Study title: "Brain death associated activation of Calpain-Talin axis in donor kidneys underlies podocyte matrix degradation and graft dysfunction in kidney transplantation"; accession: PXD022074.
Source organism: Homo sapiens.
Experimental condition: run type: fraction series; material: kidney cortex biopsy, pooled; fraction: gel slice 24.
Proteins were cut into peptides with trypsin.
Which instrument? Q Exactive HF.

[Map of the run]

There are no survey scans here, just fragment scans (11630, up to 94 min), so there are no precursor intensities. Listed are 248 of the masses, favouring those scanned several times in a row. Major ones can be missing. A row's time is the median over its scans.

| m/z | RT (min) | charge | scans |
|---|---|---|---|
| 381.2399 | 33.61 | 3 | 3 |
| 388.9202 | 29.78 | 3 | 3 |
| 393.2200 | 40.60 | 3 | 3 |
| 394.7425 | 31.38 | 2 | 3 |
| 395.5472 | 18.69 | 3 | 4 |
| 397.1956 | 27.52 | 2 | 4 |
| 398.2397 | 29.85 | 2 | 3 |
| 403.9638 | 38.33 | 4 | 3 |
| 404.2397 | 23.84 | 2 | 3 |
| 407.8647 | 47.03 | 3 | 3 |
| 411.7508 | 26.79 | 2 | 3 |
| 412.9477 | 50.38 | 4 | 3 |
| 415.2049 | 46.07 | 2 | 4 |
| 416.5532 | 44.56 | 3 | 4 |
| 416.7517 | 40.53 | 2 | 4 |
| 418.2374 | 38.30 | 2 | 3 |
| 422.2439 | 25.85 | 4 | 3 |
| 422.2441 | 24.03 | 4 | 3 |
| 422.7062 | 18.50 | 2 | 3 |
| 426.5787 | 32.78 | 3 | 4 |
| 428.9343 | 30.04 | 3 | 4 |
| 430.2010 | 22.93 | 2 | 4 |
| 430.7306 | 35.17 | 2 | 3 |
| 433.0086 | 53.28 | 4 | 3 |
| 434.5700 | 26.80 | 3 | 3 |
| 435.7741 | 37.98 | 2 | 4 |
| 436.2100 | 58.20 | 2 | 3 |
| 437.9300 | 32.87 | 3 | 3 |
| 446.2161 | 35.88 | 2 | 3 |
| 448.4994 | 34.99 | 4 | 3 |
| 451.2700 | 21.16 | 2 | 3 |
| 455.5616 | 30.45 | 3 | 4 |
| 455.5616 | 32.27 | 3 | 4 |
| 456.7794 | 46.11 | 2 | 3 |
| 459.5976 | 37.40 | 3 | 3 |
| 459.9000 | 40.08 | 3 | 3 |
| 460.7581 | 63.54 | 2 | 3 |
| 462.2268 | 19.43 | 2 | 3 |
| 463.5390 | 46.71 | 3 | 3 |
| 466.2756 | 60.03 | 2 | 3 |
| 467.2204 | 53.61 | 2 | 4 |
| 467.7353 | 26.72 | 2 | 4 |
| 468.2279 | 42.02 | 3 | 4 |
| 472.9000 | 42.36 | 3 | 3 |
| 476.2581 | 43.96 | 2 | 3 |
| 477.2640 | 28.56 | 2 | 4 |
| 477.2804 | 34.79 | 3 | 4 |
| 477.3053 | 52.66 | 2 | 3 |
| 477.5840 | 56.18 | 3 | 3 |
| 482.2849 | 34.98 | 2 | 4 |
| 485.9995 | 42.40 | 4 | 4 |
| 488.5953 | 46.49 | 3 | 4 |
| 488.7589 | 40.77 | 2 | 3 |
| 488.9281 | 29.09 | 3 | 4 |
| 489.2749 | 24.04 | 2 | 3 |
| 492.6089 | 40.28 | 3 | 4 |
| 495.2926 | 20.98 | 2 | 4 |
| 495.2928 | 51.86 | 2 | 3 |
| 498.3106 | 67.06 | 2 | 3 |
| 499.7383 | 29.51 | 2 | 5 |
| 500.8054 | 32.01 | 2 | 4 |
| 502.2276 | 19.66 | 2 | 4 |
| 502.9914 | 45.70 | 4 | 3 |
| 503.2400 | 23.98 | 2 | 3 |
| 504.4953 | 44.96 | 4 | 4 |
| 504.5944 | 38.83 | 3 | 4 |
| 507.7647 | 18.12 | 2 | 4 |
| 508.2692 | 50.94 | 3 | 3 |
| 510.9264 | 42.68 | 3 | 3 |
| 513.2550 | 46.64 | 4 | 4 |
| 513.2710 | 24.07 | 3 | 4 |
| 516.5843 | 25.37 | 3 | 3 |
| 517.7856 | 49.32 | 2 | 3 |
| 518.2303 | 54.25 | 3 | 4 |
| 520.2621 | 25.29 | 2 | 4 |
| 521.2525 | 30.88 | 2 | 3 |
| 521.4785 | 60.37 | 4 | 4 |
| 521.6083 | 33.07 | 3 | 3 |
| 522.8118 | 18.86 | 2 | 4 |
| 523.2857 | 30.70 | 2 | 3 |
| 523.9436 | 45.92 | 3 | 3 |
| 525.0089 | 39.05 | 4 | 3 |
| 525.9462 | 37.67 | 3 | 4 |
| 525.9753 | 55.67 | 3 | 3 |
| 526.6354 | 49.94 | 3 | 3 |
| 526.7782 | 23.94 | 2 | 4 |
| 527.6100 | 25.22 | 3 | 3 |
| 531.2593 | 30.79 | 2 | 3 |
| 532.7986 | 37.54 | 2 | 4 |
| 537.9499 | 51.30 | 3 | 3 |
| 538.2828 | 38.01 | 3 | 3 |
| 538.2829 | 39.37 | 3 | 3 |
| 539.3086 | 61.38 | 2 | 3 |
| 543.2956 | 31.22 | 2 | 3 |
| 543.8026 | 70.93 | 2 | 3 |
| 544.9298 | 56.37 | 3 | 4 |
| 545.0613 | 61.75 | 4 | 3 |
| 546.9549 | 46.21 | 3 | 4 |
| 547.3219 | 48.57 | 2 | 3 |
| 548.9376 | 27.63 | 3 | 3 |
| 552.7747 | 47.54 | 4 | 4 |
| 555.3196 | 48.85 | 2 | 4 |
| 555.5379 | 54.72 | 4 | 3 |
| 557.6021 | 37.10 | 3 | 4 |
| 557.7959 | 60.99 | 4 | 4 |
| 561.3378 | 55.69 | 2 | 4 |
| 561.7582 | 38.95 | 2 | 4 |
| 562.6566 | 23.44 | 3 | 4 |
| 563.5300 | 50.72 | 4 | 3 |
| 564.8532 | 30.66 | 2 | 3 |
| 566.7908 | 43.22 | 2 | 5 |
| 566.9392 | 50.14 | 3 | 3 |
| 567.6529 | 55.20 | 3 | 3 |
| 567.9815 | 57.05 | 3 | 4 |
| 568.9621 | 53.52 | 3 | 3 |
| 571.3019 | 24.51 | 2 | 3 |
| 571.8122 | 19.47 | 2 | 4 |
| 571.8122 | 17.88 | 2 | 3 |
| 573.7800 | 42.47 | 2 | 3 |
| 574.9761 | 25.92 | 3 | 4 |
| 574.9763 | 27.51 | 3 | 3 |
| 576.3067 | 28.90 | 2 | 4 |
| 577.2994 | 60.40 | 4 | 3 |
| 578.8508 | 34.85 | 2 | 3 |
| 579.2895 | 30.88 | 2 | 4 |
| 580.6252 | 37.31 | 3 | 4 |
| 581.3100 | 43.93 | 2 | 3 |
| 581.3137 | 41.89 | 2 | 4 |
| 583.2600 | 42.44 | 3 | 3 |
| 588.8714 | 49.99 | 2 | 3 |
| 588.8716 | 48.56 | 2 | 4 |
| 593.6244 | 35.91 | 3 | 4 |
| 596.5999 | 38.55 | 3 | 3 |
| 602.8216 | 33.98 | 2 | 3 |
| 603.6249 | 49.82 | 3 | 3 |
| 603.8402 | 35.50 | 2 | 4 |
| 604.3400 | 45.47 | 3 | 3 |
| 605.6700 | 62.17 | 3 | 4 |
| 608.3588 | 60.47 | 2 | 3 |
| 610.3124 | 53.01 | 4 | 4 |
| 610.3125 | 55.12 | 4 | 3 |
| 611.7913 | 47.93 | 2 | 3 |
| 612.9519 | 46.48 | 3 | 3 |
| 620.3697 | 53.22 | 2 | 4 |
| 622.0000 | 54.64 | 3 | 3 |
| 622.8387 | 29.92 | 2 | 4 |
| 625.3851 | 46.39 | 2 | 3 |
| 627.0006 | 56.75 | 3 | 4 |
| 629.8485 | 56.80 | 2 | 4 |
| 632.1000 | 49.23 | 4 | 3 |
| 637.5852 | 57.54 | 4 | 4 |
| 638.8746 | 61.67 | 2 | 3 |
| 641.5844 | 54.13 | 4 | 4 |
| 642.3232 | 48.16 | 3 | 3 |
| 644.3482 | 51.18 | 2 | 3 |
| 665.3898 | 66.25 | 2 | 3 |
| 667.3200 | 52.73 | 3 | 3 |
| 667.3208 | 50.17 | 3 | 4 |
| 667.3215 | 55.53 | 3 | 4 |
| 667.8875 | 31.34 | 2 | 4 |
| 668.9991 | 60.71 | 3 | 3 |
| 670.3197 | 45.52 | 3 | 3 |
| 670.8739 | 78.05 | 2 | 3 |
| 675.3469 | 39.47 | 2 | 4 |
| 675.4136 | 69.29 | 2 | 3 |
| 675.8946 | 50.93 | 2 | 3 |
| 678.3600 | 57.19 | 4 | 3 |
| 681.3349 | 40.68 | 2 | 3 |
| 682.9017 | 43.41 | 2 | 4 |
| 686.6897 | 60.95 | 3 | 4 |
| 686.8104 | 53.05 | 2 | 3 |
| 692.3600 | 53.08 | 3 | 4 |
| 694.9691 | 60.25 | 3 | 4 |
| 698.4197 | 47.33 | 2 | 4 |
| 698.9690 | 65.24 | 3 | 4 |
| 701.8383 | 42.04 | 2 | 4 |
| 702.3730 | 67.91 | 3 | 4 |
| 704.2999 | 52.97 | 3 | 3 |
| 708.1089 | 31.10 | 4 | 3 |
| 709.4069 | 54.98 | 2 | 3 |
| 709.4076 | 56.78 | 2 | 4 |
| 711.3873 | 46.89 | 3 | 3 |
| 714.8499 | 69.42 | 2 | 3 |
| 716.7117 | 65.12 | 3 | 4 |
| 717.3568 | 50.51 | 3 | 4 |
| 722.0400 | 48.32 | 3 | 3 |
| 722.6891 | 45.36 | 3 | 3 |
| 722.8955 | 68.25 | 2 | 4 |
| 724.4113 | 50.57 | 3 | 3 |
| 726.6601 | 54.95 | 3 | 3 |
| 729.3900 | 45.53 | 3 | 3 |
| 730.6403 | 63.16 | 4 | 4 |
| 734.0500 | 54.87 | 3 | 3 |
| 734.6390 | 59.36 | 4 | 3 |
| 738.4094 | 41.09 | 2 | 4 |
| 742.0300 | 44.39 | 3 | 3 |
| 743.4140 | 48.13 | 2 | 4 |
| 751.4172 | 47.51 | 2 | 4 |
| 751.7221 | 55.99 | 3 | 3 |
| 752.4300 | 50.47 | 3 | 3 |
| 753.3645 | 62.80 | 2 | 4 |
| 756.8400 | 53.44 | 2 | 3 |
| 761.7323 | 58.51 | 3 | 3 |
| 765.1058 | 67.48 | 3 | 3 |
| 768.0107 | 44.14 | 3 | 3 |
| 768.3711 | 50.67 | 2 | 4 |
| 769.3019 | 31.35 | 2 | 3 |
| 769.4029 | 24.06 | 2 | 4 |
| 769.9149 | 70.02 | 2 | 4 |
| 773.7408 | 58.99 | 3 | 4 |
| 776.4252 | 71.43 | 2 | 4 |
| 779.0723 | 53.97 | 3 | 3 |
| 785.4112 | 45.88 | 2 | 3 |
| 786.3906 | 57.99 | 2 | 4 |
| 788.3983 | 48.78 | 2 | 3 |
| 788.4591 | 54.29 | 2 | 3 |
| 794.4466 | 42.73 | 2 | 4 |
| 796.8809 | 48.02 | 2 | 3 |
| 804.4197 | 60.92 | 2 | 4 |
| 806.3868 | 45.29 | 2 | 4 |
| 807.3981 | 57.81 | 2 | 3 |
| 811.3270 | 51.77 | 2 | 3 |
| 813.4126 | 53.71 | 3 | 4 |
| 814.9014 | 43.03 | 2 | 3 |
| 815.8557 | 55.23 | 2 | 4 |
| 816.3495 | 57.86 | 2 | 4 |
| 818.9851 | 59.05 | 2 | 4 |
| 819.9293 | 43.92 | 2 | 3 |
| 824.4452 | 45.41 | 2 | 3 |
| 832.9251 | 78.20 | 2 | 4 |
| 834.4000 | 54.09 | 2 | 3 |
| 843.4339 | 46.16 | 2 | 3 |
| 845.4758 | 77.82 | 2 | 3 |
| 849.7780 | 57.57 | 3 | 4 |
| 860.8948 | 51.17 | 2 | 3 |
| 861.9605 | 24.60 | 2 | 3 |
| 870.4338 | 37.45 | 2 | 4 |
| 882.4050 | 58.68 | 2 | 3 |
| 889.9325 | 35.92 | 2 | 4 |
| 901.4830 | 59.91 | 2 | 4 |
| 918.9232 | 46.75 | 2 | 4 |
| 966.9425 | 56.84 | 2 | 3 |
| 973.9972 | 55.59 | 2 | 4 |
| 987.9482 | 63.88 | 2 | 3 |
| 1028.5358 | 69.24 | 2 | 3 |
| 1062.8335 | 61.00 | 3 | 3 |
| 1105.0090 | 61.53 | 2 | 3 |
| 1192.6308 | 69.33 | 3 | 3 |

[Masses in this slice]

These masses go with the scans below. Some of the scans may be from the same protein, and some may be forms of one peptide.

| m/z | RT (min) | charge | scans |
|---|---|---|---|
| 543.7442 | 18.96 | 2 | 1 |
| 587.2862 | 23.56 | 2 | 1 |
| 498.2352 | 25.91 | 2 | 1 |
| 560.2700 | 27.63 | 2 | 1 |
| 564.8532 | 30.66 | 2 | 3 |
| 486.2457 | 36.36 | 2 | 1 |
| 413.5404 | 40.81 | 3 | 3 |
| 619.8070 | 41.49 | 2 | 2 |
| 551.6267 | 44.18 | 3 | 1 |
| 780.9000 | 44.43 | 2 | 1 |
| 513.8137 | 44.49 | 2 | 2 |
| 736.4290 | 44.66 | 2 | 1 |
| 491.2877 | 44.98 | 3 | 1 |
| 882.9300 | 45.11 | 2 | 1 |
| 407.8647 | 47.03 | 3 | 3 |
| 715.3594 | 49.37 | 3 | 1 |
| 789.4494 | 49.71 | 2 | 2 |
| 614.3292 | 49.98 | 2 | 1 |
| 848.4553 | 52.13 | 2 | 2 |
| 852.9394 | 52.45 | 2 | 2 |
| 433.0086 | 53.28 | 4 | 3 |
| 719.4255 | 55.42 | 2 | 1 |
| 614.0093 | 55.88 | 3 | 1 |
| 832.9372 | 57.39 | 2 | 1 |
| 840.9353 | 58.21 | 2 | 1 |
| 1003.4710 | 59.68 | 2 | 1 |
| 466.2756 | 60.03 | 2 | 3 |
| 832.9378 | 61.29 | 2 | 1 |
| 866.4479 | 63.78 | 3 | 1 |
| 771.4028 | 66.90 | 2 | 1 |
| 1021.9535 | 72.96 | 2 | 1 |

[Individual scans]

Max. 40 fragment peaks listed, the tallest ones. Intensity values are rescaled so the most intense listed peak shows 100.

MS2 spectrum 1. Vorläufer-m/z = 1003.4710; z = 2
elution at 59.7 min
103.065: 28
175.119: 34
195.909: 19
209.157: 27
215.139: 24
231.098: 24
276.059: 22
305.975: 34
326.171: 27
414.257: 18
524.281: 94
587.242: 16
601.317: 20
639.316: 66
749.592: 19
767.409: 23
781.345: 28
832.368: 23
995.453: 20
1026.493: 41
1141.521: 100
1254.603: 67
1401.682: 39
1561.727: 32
Best candidate: LTETC[+57.0215]FLDC[+57.0215]VKDFTTR
Assignment confidence: confident
Alternatives: none
From: Mitochondrial import inner membrane translocase subunit Tim9 (TIMM9, Q9Y5J7)
Marked peaks:
  1141.521 y9
  524.281 y4
  1254.603 y10
  639.316 y5
  1026.493 y8
  1401.682 y11
  175.119 y1
  1561.727 y12
  781.345 y12++
  326.171 b3-H2O
  215.139 b2
  231.098 internal TE
  767.409 y6
  587.242 b5-H2O

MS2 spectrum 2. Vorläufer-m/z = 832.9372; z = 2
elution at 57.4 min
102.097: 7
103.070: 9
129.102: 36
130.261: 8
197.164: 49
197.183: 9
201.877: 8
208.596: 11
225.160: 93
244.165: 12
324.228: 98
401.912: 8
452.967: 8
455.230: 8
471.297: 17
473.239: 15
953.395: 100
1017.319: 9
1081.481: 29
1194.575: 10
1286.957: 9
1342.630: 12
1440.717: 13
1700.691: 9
Best candidate: [+26.0157]-VVVFIKPTC[+57.0215]PYC[+57.0215]R
Assignment confidence: unlikely
Alternatives: none
From: Glutaredoxin-1 (GLRX, P35754), if the peptide is right
Marked peaks:
  953.395 y7
  324.228 b3
  225.160 b2
  197.164 a2
  1081.481 y8
  471.297 b4
  1440.717 y11
  1194.575 y9

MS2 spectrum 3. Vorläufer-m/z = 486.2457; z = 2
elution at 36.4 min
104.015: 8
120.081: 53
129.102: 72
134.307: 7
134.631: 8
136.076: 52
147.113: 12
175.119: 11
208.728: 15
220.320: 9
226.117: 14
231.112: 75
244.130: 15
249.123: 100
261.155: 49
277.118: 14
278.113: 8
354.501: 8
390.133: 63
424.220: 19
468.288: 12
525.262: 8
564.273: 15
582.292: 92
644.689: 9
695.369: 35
Best candidate: EFLGTYNK
Assignment confidence: confident
Alternatives: none
From: Mitochondrial import inner membrane translocase subunit Tim9 (TIMM9, Q9Y5J7)
Marked peaks:
  249.123 a2
  582.292 y5
  129.102 y1-H2O
  120.081 imm(F)
  136.076 imm(Y)
  261.155 y2
  695.369 y6
  424.220 y3
  564.273 y5-H2O
  244.130 y2-NH3
  277.118 b2
  147.113 y1
  278.113 internal YN
  525.262 y4

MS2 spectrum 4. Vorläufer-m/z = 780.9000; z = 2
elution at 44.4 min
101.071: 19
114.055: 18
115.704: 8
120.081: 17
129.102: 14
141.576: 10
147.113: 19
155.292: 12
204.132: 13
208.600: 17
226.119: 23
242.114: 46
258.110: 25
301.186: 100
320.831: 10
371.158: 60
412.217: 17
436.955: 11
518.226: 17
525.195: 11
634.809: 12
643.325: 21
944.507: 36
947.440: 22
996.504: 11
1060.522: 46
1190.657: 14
Best candidate: [+42.0106]-AQEFVNC[+57.0215]KIQPGK
Assignment confidence: probable
Alternatives: none
From: Glutaredoxin-1 (GLRX, P35754)
Marked peaks:
  301.186 y3
  371.158 b3
  242.114 b2
  944.507 y8
  258.110 internal QE
  226.119 internal QP
  101.071 imm(Q)
  147.113 y1
  114.055 b1
  120.081 imm(F)
  412.217 y4-NH3
  518.226 b4
  129.102 y1-H2O
  204.132 y2

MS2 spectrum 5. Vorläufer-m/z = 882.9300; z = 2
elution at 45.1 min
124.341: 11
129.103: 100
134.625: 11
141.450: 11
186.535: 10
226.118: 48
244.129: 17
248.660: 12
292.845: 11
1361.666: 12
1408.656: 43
Best candidate: KDVDVVC[+57.0215]VDMSIEQK
Assignment confidence: possible
Alternatives: none
From: Transcription termination factor 1 (TTF1, Q15361), if the peptide is right
Marked peaks:
  129.103 y1-H2O
  226.118 b2-H2O
  244.129 b2
  1361.666 b12

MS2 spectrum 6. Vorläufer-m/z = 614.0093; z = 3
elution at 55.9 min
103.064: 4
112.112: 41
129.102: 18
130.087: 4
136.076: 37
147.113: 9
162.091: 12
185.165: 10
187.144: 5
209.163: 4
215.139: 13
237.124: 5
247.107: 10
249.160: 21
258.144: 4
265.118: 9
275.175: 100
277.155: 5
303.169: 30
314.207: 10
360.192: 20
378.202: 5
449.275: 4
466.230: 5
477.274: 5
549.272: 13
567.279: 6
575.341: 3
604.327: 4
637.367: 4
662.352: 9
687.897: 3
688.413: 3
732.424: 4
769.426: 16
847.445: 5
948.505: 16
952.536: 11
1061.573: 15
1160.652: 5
Best candidate: [+26.0157]-YLYTLVITDKEKAEK
Assignment confidence: probable
Alternatives: none
From: Large ribosomal subunit protein eL38 (RPL38, P63173)
Marked peaks:
  275.175 a2
  136.076 imm(Y)
  303.169 b2
  249.160 internal LY-CO
  360.192 internal LYT-H2O
  129.102 y1-H2O
  769.426 y13++
  948.505 y8
  1061.573 y9
  549.272 b4-H2O
  215.139 internal TL
  162.091 a1
  314.207 internal TLV
  247.107 internal YT-H2O
  265.118 internal YT
  147.113 y1
  662.352 b5-H2O
  567.279 b4
  1160.652 y10
  187.144 internal TL-CO
  466.230 b3
  237.124 internal YT-CO
  277.155 internal LY
  847.445 y7
  378.202 internal LYT
  732.424 y6
  258.144 y2-H2O
  604.327 y5
  637.367 y11++
  130.087 y1-NH3
  687.897 y12++

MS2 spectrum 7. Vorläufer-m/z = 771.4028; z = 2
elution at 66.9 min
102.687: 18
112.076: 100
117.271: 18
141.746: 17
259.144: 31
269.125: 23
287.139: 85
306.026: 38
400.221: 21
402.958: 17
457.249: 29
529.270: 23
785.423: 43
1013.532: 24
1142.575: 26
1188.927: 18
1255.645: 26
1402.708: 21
Best candidate: [+42.0106]-PFLELDTNLPANR
Assignment confidence: confident
Alternatives: none
From: D-dopachrome decarboxylase (DDT, P30046) (or a close relative)
Marked peaks:
  112.076 a1
  287.139 b2
  785.423 y7
  259.144 a2
  457.249 y4
  1142.575 y10
  1013.532 y9
  269.125 b2-H2O
  400.221 b3

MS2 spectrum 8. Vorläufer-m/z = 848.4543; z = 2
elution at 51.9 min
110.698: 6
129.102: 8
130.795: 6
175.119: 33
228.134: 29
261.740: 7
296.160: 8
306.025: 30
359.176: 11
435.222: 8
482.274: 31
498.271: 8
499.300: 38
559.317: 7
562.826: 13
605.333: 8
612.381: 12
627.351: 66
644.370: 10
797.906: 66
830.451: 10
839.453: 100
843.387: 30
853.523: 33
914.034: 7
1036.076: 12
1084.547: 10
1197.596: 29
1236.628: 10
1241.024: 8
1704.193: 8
Best candidate: [+42.0106]-LSAEERDQLLPNLR
Assignment confidence: possible
Alternatives: none
From: Pterin-4-alpha-carbinolamine dehydratase (PCBD1, P61457), if the peptide is right
Marked peaks:
  839.453 precursor-H2O++
  627.351 y10++
  499.300 y4
  853.523 y7
  175.119 y1
  482.274 y4-NH3
  843.387 b7
  228.134 internal NL
  1197.596 b10
  562.826 y9++
  612.381 y5
  1084.547 b9
  296.160 b3-H2O

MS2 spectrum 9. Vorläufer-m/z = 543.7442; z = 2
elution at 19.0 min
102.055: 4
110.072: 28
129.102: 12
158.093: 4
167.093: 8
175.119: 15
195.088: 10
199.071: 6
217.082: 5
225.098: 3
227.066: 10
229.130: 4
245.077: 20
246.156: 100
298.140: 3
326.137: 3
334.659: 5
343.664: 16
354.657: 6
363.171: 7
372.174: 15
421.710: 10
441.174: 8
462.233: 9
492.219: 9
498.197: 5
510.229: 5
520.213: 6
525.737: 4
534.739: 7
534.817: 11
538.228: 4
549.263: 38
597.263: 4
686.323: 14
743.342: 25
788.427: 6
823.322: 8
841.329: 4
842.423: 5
Best candidate: EDVGHSTDAR
Assignment confidence: confident
Alternatives: none
From: Cytochrome b5 (CYB5A, P00167)
Marked peaks:
  246.156 y2
  549.263 y5
  110.072 imm(H)
  743.342 y7
  245.077 b2
  343.664 y6++
  175.119 y1
  372.174 y7++
  686.323 y6
  227.066 b2-H2O
  195.088 internal GH
  421.710 y8++
  462.233 y4
  823.322 b8-H2O
  167.093 internal GH-CO
  441.174 internal HSTD
  363.171 y7-H2O++
  534.739 precursor-H2O++
  520.213 b5-H2O
  334.659 y6-H2O++
  510.229 a5
  217.082 a2
  538.228 b5
  102.055 a1
  841.329 b8
  158.093 y1-NH3
  229.130 y2-NH3
  225.098 internal HS
  326.137 b3-H2O

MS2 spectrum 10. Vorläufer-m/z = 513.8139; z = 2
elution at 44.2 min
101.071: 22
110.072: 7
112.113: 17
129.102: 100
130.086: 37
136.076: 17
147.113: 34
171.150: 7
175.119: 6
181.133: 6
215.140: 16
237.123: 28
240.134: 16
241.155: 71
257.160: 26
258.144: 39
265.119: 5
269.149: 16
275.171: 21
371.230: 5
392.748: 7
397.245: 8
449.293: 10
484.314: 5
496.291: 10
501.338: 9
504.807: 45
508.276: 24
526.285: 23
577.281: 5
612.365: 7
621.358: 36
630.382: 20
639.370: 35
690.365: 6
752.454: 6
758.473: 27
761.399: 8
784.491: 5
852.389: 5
Best candidate: [+26.0157]-ELKELIQK
Assignment confidence: probable
Alternatives: none
From: Protein S100-A6 (S100A6, P06703) (or a close relative)
Marked peaks:
  129.102 y1-H2O
  241.155 a2
  504.807 precursor-H2O++
  258.144 y2-NH3
  130.086 y1-NH3
  621.358 b5-H2O
  639.370 b5
  147.113 y1
  758.473 y6
  257.160 y2-H2O
  508.276 b4-H2O
  526.285 b4
  101.071 imm(Q)
  275.171 y2
  630.382 y5
  269.149 b2
  501.338 y4
  397.245 b3
  612.365 y5-H2O
  752.454 b6
  371.230 y3-NH3
  484.314 y4-NH3

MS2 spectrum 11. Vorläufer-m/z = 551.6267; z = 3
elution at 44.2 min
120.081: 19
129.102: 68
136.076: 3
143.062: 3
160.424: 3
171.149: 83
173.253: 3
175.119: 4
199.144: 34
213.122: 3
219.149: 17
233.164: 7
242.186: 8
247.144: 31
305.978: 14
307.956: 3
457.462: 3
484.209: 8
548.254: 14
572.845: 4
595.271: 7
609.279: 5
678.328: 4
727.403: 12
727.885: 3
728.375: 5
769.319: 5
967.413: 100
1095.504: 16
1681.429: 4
Best candidate: VVVFIKPTC[+71.0371]PYC[+57.0215]R
Assignment confidence: probable
Alternatives: none
From: Glutaredoxin-1 (GLRX, P35754)
Marked peaks:
  967.413 y7
  171.149 a2
  199.144 b2
  247.144 internal VF
  120.081 imm(F)
  219.149 internal VF-CO
  1095.504 y8
  548.254 y8++
  242.186 internal IK
  484.209 y7++
  595.271 y4
  769.319 y5
  678.328 y10++
  175.119 y1
  136.076 imm(Y)

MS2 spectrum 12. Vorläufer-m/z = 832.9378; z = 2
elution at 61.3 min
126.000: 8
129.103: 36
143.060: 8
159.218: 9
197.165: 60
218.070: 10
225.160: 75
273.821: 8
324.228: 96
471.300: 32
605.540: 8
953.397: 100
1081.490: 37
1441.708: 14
Best candidate: [+26.0157]-VVVFIKPTC[+57.0215]PYC[+57.0215]R
Assignment confidence: possible
Alternatives: none
From: Glutaredoxin-1 (GLRX, P35754), if the peptide is right
Marked peaks:
  953.397 y7
  324.228 b3
  225.160 b2
  197.165 a2
  1081.490 y8
  471.300 b4

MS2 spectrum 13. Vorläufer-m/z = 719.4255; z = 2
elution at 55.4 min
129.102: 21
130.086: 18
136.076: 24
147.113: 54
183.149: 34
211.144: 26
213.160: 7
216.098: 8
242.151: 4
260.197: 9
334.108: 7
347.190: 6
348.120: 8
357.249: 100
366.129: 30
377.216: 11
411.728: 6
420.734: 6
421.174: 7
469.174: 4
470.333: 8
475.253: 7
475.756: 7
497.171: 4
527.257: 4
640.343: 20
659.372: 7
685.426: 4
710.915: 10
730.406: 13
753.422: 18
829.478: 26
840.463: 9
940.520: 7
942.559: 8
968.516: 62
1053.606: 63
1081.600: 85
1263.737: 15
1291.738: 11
Best candidate: [+42.0106]-RAQEILSQLPIK
Assignment confidence: possible
Alternatives: none
From: Glutaredoxin-1 (GLRX, P35754), if the peptide is right
Marked peaks:
  357.249 y3
  1081.600 b9
  1053.606 a9
  968.516 b8
  147.113 y1
  183.149 internal LP-CO
  211.144 internal LP
  129.102 y1-H2O
  640.343 b5
  130.086 y1-NH3
  753.422 b6
  1263.737 a11
  1291.738 b11
  377.216 b6++
  710.915 precursor-NH3++
  260.197 y2
  840.463 b7
  216.098 internal SQ
  470.333 y4
  475.756 b8-H2O++
  940.520 a8
  420.734 b7++
  411.728 b7-H2O++
  242.151 internal QL
  685.426 y6
  527.257 b4

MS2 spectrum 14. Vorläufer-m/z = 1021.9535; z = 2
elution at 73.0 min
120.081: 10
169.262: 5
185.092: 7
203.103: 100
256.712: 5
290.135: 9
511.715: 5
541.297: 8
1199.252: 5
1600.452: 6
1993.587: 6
Best candidate: SPVSGILFNNEMDDFSSPS
Assignment confidence: possible
Alternatives: none
From: Glutathione hydrolase 1 proenzyme (GGT1, P19440), if the peptide is right
Marked peaks:
  203.103 y2
  120.081 imm(F)
  290.135 y3
  541.297 b6
  185.092 b2

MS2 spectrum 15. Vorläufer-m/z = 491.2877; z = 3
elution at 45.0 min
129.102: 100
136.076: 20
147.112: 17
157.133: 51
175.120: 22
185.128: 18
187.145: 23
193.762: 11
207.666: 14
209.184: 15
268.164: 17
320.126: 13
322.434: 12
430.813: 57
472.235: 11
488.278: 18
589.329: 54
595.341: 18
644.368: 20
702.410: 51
Best candidate: LATLNEKLTALER
Assignment confidence: probable
Alternatives: none
From: Protein BRICK1 (BRK1, Q8WUW1)
Marked peaks:
  589.329 y5
  157.133 a2
  702.410 y6
  175.120 y1
  644.368 y11++
  185.128 b2
  488.278 y4
  268.164 b3-H2O

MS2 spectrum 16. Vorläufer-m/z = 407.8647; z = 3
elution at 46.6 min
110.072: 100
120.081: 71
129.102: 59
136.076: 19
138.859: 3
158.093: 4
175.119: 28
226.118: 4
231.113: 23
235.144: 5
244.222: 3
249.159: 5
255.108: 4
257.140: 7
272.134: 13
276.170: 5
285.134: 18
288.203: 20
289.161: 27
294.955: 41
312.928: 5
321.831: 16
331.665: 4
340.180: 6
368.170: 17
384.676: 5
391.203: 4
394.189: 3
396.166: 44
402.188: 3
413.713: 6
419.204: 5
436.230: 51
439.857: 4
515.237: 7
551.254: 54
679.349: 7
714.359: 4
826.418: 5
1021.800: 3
Best candidate: [-17.0265]-QFHFKDFNR
Assignment confidence: confident
Alternatives: none
From: Pterin-4-alpha-carbinolamine dehydratase (PCBD1, P61457)
Marked peaks:
  110.072 imm(H)
  120.081 imm(F)
  551.254 y4
  436.230 y3
  396.166 b3
  175.119 y1
  289.161 y2
  231.113 a2
  285.134 internal FH
  368.170 a3
  321.831 y7+++
  272.134 y2-NH3
  257.140 internal FH-CO
  515.237 b8-H2O++
  679.349 y5
  340.180 y5++
  413.713 y6++
  384.676 b6-H2O++
  826.418 y6
  419.204 y3-NH3
  276.170 internal FK
  158.093 y1-NH3
  331.665 y5-NH3++
  402.188 precursor-NH3+++

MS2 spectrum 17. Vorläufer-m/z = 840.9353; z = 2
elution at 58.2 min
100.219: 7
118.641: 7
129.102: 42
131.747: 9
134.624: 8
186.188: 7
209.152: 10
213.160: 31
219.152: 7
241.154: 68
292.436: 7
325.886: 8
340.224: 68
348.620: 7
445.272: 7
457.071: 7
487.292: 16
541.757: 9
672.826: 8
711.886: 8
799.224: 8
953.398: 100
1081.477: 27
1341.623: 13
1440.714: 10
Best candidate: [+42.0106]-VVVFIKPTC[+57.0215]PYC[+57.0215]R
Assignment confidence: possible
Alternatives: none
From: Glutaredoxin-1 (GLRX, P35754), if the peptide is right
Marked peaks:
  953.398 y7
  241.154 b2
  340.224 b3
  213.160 a2
  487.292 b4
  1440.714 y11

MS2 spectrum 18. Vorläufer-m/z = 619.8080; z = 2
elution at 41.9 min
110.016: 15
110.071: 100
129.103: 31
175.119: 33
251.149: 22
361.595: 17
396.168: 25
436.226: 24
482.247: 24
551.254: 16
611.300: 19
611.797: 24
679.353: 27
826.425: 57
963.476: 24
Relative to scan 16, the neutral mass is about 17.03 Da heavier. The peaks in common include that scan's y1, y3, y4, y5 and y6.
Best candidate: QFHFKDFNR
Assignment confidence: confident
Alternatives: none
From: Pterin-4-alpha-carbinolamine dehydratase (PCBD1, P61457)
Marked peaks:
  110.071 imm(H)
  826.425 y6
  175.119 y1
  679.353 y5
  396.168 b3-NH3
  611.797 precursor-NH3++ 13C
  963.476 y7
  436.226 y3
  482.247 y7++
  611.300 precursor-NH3++
  551.254 y4

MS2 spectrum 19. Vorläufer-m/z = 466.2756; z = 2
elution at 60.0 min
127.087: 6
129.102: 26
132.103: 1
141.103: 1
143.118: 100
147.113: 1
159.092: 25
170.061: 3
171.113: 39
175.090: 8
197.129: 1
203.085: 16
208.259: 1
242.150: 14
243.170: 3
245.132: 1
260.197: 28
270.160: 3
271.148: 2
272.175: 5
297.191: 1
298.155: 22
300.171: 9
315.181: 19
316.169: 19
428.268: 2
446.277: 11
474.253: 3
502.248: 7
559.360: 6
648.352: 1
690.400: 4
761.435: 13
Best candidate: AVAMLWKL
Assignment confidence: confident
Alternatives: none
From: Succinate dehydrogenase [ubiquinone] cytochrome b small subunit, mitochondrial (SDHD, O14521)
Marked peaks:
  143.118 a2
  171.113 b2
  260.197 y2
  159.092 imm(W)
  315.181 internal WK
  316.169 internal AML
  203.085 internal AM
  242.150 b3
  761.435 y6
  446.277 y3
  300.171 internal LW
  175.090 internal AM-CO
  502.248 internal AMLW
  559.360 y4
  272.175 internal LW-CO
  690.400 y5
  243.170 y2-NH3
  428.268 y3-H2O
  132.103 y1
  245.132 internal ML

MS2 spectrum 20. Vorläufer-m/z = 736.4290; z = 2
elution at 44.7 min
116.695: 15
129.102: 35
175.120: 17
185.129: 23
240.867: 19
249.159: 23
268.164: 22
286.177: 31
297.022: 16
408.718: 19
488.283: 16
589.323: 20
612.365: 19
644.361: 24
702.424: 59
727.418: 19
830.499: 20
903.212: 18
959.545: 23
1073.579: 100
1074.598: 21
The same neutral mass as scan 15, at another charge and at about the same time. Shared peaks include scan 15's b2, y1, y4, y5, y6 and y11++.
Best candidate: LATLNEKLTALER
Assignment confidence: confident
Alternatives: none
From: Protein BRICK1 (BRK1, Q8WUW1)
Marked peaks:
  1073.579 y9
  702.424 y6
  286.177 b3
  644.361 y11++
  185.129 b2
  959.545 y8
  268.164 b3-H2O
  589.323 y5
  830.499 y7
  727.418 precursor-H2O++
  175.120 y1
  488.283 y4

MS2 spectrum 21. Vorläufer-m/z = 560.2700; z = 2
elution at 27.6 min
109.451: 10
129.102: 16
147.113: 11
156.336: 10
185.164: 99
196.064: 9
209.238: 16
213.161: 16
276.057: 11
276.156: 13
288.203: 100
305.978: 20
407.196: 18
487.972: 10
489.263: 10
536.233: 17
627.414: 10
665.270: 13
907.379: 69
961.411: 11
Best candidate: VLNQEEMEK
Assignment confidence: confident
Alternatives: none
From: Caspase recruitment domain-containing protein 16 (CARD16, Q5EG05)
Marked peaks:
  185.164 a2
  907.379 y7
  407.196 y3
  536.233 y4
  129.102 y1-H2O
  213.161 b2
  665.270 y5
  276.156 y2
  147.113 y1

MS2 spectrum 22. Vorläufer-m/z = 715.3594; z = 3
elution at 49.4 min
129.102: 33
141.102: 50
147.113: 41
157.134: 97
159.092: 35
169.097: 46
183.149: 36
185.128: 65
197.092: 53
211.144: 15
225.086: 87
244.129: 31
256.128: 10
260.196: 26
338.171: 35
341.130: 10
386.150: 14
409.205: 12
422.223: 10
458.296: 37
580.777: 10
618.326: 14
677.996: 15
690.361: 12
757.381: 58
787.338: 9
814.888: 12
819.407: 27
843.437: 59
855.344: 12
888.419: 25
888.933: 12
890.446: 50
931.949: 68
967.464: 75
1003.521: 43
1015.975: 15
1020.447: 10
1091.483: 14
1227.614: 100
Best candidate: LPASFDAREQWPQC[+57.0215]PTIK
Assignment confidence: confident
Alternatives: none
From: Cathepsin B (CTSB, P07858)
Marked peaks:
  967.464 y16++
  931.949 y15++
  843.437 y7
  757.381 y12++
  147.113 y1
  458.296 y4
  183.149 a2
  159.092 imm(W)
  129.102 y1-H2O
  260.196 y2
  888.419 y14++
  211.144 b2
  1015.975 y17++
  386.150 internal PQC[+57.0215]
  618.326 y5
  814.888 y13++
  256.128 internal PAS
  422.223 y7++

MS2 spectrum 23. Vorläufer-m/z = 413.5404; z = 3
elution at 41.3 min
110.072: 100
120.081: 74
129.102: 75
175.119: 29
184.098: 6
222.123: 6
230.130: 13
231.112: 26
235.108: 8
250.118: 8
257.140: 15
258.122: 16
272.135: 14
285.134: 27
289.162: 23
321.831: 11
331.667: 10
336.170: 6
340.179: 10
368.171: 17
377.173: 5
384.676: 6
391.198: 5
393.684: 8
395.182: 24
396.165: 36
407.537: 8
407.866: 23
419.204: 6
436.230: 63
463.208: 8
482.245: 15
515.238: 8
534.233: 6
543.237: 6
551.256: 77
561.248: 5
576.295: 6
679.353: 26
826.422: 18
Same neutral mass as scan 18, at another charge. The peaks in common include that scan's y1, y3, y4, y5, y6 and y7++.
Best candidate: QFHFKDFNR
Assignment confidence: confident
Alternatives: none
From: Pterin-4-alpha-carbinolamine dehydratase (PCBD1, P61457)
Marked peaks:
  110.072 imm(H)
  551.256 y4
  120.081 imm(F)
  436.230 y3
  396.165 b3-NH3
  175.119 y1
  285.134 internal FH
  679.353 y5
  395.182 b3-H2O
  407.866 precursor-NH3+++
  289.162 y2
  826.422 y6
  258.122 b2-H2O
  257.140 internal FH-CO
  482.245 y7++
  272.135 y2-NH3
  321.831 y7+++
  340.179 y5++
  331.667 y5-NH3++
  407.537 precursor-H2O+++
  393.684 b6-NH3++
  419.204 y3-NH3
  543.237 b4-NH3
  336.170 b5-NH3++
  534.233 y4-NH3
  391.198 internal FKD

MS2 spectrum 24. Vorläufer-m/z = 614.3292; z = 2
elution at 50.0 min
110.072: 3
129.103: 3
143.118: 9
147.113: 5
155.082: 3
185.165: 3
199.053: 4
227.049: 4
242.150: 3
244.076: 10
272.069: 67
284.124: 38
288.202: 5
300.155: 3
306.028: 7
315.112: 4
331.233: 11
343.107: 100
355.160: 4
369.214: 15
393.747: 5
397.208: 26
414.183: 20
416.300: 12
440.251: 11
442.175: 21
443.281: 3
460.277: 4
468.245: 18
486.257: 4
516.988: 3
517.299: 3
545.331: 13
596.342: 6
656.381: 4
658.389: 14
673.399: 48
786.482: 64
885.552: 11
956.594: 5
Best candidate: [-17.0265]-QC[+57.0215]ALAALRDVK
Assignment confidence: probable
Alternatives: none
From: 6-phosphofructo-2-kinase/fructose-2,6-bisphosphatase 3 (PFKFB3, Q16875)
Marked peaks:
  343.107 b3
  272.069 b2
  885.552 y8
  244.076 a2
  147.113 y1
  956.594 y9
  315.112 a3
  129.103 y1-H2O
  443.281 y8++

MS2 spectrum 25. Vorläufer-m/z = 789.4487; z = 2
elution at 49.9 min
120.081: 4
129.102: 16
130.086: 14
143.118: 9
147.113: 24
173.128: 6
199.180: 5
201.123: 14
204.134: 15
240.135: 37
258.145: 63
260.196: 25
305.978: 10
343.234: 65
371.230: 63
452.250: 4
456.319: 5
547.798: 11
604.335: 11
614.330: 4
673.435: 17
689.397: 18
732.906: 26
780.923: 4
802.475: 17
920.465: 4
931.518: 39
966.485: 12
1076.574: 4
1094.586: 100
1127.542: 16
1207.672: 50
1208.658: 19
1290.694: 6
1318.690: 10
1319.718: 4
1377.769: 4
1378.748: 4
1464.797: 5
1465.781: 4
Best candidate: ISGLIYEETRGVLK
Assignment confidence: confident
Alternatives: none
From: Histone H4 (H4C1, P62805)
Marked peaks:
  1094.586 y9
  343.234 a4
  371.230 b4
  258.145 b3
  1207.672 y10
  931.518 y8
  240.135 b3-H2O
  732.906 y13++
  260.196 y2
  147.113 y1
  689.397 y12++
  802.475 y7
  673.435 y6
  129.102 y1-H2O
  130.086 y1-NH3
  201.123 b2
  547.798 y9++
  604.335 y10++
  1318.690 b12
  173.128 a2
  1464.797 y13
  1076.574 y9-H2O
  1377.769 y12
  780.923 precursor-NH3++

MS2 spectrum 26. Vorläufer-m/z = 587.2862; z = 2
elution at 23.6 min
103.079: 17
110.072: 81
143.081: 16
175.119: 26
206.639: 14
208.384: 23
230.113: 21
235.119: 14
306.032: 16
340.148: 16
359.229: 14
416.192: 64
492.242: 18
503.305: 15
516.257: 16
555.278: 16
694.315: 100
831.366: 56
Best candidate: AASLHW[+15.9949]TSER
Assignment confidence: likely
Alternatives: none
From: Succinate dehydrogenase [ubiquinone] cytochrome b small subunit, mitochondrial (SDHD, O14521), if the peptide is right
Marked peaks:
  694.315 y5
  110.072 imm(H)
  416.192 y6++
  831.366 y6
  175.119 y1
  230.113 b3
  492.242 y4
  143.081 b2
  516.257 y8++

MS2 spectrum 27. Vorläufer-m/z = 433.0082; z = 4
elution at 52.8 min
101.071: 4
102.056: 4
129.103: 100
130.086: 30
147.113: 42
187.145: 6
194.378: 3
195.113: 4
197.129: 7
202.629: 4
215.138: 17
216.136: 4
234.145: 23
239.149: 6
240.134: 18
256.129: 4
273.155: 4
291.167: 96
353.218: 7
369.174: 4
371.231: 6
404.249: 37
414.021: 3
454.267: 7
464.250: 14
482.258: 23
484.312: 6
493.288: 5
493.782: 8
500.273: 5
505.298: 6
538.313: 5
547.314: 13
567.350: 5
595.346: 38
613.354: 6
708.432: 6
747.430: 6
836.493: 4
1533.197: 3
Best candidate: ELKELIQKELTIGSK
Assignment confidence: confident
Alternatives: none
From: Protein S100-A6 (S100A6, P06703)
Marked peaks:
  129.103 y1-H2O
  291.167 y3
  147.113 y1
  595.346 b5-H2O
  404.249 y4
  130.086 y1-NH3
  482.258 b4-H2O
  234.145 y2
  215.138 a2
  547.314 b9-H2O++
  493.782 y9-NH3++
  353.218 b3-H2O
  613.354 b5
  505.298 y5
  484.312 internal LKEL
  708.432 b6-H2O
  747.430 y7
  371.231 b3
  500.273 b4
  493.288 y9-H2O++
  202.629 y4++
  101.071 imm(Q)
  273.155 y3-H2O
  102.056 a1
  836.493 b7-H2O
  216.136 y2-H2O

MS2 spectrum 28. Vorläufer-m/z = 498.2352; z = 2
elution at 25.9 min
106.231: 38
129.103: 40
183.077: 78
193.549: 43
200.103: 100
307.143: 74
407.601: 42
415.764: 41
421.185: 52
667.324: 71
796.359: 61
Best candidate: AQEFVNC[+57.0215]K
Assignment confidence: confident
Alternatives: none
From: Glutaredoxin-1 (GLRX, P35754)
Marked peaks:
  200.103 b2
  183.077 b2-NH3
  307.143 y2
  667.324 y5
  796.359 y6
  421.185 y3
  129.103 y1-H2O

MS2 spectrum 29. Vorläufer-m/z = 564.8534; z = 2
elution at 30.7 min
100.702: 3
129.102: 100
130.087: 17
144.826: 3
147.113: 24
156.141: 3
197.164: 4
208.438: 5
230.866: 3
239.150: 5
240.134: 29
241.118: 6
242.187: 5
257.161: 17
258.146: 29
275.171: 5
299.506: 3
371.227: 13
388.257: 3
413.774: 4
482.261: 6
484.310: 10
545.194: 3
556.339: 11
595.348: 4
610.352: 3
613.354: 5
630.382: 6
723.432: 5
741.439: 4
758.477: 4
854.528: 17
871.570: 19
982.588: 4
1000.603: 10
Relative to scan 10, the neutral mass is about 102.08 Da heavier. Shared peaks include that scan's y1, y2, y5 and y6. Shifted by that mass: scan 10's b2 to 371.227 (b3 here), b5 to 741.439 (b6 here), b6 to 854.528 (b7 here).
Best candidate: KELKELIQK
Assignment confidence: confident
Alternatives: none
From: Protein S100-A6 (S100A6, P06703)
Marked peaks:
  129.102 y1-H2O
  240.134 b2-H2O
  258.146 b2
  147.113 y1
  871.570 y7
  130.087 y1-NH3
  854.528 b7
  257.161 y2-H2O
  371.227 b3
  556.339 precursor-NH3++
  1000.603 y8
  484.310 y4-NH3
  630.382 y5
  241.118 b2-NH3
  275.171 y2
  613.354 y5-NH3
  723.432 b6-H2O
  242.187 internal LK
  758.477 y6
  741.439 b6
  982.588 b8
  610.352 b5-H2O
  388.257 y3

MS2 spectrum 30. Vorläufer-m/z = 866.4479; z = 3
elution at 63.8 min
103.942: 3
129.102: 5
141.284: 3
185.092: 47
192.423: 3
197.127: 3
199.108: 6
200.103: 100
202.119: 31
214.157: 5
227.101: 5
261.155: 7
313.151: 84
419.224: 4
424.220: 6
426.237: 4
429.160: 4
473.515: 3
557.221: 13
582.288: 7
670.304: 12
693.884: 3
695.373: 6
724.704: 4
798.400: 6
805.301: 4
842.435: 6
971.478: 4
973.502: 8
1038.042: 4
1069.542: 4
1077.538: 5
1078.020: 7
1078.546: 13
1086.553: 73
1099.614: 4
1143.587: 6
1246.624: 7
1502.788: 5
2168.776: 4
Compared with scan 3, the neutral mass is about 1625.85 Da heavier. Shared peaks include scan 3's y2, y3, y5 and y6.
Best candidate: [+42.0106]-AAQIPESDQIKQFKEFLGTYNK
Assignment confidence: confident
Alternatives: none
From: Mitochondrial import inner membrane translocase subunit Tim9 (TIMM9, Q9Y5J7)
Marked peaks:
  200.103 internal AQ
  313.151 b3
  1086.553 y18++
  185.092 b2
  1078.546 b19-H2O++
  557.221 internal PESDQ
  670.304 internal PESDQI
  973.502 y16++
  1246.624 y10
  582.288 y5
  1078.020 y18-NH3++
  261.155 y2
  424.220 y3
  842.435 y7
  199.108 internal PE-CO
  695.373 y6
  1077.538 b10-H2O
  129.102 y1-H2O
  1502.788 y12
  227.101 internal PE
  1038.042 y17++
  429.160 internal PESD
  426.237 b4
  971.478 y8

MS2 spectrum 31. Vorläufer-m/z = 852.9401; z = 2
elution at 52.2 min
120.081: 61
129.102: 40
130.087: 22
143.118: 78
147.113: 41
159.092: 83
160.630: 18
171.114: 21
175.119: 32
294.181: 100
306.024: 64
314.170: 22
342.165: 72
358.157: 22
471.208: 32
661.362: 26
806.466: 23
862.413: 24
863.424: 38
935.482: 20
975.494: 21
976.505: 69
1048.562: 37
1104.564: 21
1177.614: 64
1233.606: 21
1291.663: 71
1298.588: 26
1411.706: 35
Best candidate: AVGWNELEGRDAIFK
Assignment confidence: confident
Alternatives: none
From: Pterin-4-alpha-carbinolamine dehydratase (PCBD1, P61457)
Marked peaks:
  294.181 y2
  159.092 imm(W)
  143.118 a2
  1291.663 y11
  1177.614 y10
  120.081 imm(F)
  147.113 y1
  129.102 y1-H2O
  1048.562 y9
  1411.706 b13
  1298.588 b12
  806.466 y7
  130.087 y1-NH3
  171.114 b2
  935.482 y8

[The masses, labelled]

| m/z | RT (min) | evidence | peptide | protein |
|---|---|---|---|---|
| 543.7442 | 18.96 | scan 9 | EDVGHSTDAR | CYB5A |
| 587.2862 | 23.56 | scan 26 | AASLHW[+15.9949]TSER (uncertain) | SDHD, if the peptide is right |
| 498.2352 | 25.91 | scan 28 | AQEFVNC[+57.0215]K | GLRX |
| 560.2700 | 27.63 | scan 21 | VLNQEEMEK | CARD16 |
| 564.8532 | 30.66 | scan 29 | KELKELIQK | S100A6 |
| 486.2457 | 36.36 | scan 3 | EFLGTYNK | TIMM9 |
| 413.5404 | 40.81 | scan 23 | QFHFKDFNR | PCBD1 |
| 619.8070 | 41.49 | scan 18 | QFHFKDFNR | PCBD1 |
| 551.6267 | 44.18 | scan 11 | VVVFIKPTC[+71.0371]PYC[+57.0215]R | GLRX |
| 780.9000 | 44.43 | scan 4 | [+42.0106]-AQEFVNC[+57.0215]KIQPGK | GLRX |
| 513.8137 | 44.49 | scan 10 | [+26.0157]-ELKELIQK | S100A6 (or a close relative) |
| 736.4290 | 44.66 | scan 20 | LATLNEKLTALER | BRK1 |
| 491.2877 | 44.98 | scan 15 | LATLNEKLTALER | BRK1 |
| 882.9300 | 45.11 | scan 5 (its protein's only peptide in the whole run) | KDVDVVC[+57.0215]VDMSIEQK (uncertain) | TTF1, if the peptide is right (rests on one peptide) |
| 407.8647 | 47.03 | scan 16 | [-17.0265]-QFHFKDFNR | PCBD1 |
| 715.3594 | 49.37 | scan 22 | LPASFDAREQWPQC[+57.0215]PTIK | CTSB |
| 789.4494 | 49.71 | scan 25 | ISGLIYEETRGVLK | H4C1 |
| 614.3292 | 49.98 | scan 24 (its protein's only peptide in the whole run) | [-17.0265]-QC[+57.0215]ALAALRDVK | PFKFB3 (rests on one peptide) |
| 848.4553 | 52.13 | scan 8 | [+42.0106]-LSAEERDQLLPNLR (only a guess) | PCBD1, if the peptide is right |
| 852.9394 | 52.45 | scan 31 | AVGWNELEGRDAIFK | PCBD1 |
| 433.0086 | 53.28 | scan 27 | ELKELIQKELTIGSK | S100A6 |
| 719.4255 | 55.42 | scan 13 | [+42.0106]-RAQEILSQLPIK (only a guess) | GLRX, if the peptide is right |
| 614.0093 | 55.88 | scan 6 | [+26.0157]-YLYTLVITDKEKAEK | RPL38 |
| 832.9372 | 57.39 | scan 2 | [+26.0157]-VVVFIKPTC[+57.0215]PYC[+57.0215]R (only a guess) | GLRX, if the peptide is right |
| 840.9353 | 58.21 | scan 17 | [+42.0106]-VVVFIKPTC[+57.0215]PYC[+57.0215]R (only a guess) | GLRX, if the peptide is right |
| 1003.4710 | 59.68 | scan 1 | LTETC[+57.0215]FLDC[+57.0215]VKDFTTR | TIMM9 |
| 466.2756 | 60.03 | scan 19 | AVAMLWKL | SDHD |
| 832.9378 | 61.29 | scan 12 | [+26.0157]-VVVFIKPTC[+57.0215]PYC[+57.0215]R (only a guess) | GLRX, if the peptide is right |
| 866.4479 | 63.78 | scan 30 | [+42.0106]-AAQIPESDQIKQFKEFLGTYNK | TIMM9 |
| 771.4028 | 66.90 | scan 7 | [+42.0106]-PFLELDTNLPANR | DDT (or a close relative) |
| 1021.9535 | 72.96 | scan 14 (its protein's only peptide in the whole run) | SPVSGILFNNEMDDFSSPS (uncertain) | GGT1, if the peptide is right (rests on one peptide) |

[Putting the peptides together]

- Scans 1, 3 and 30: 3 peptides of Mitochondrial import inner membrane translocase subunit Tim9 (TIMM9, Q9Y5J7). These scans cover residues 2-39 of its 89 residues.
- Scans 4, 11 and 28: 3 peptides of Glutaredoxin-1 (GLRX, P35754). These scans cover residues 2-27 of its 106 residues. Scans 2, 12, 13 and 17 may belong here too.
- Scans 10, 27 and 29: 3 peptides of Protein S100-A6 (S100A6, P06703). These scans cover residues 32-47 of its 90 residues. 1 of the peptides could also come from a close relative.
- Scans 16, 18, 23 and 31: 2 peptides of Pterin-4-alpha-carbinolamine dehydratase (PCBD1, P61457). These scans cover residues 22-45 of its 104 residues. Scan 8 may belong here too.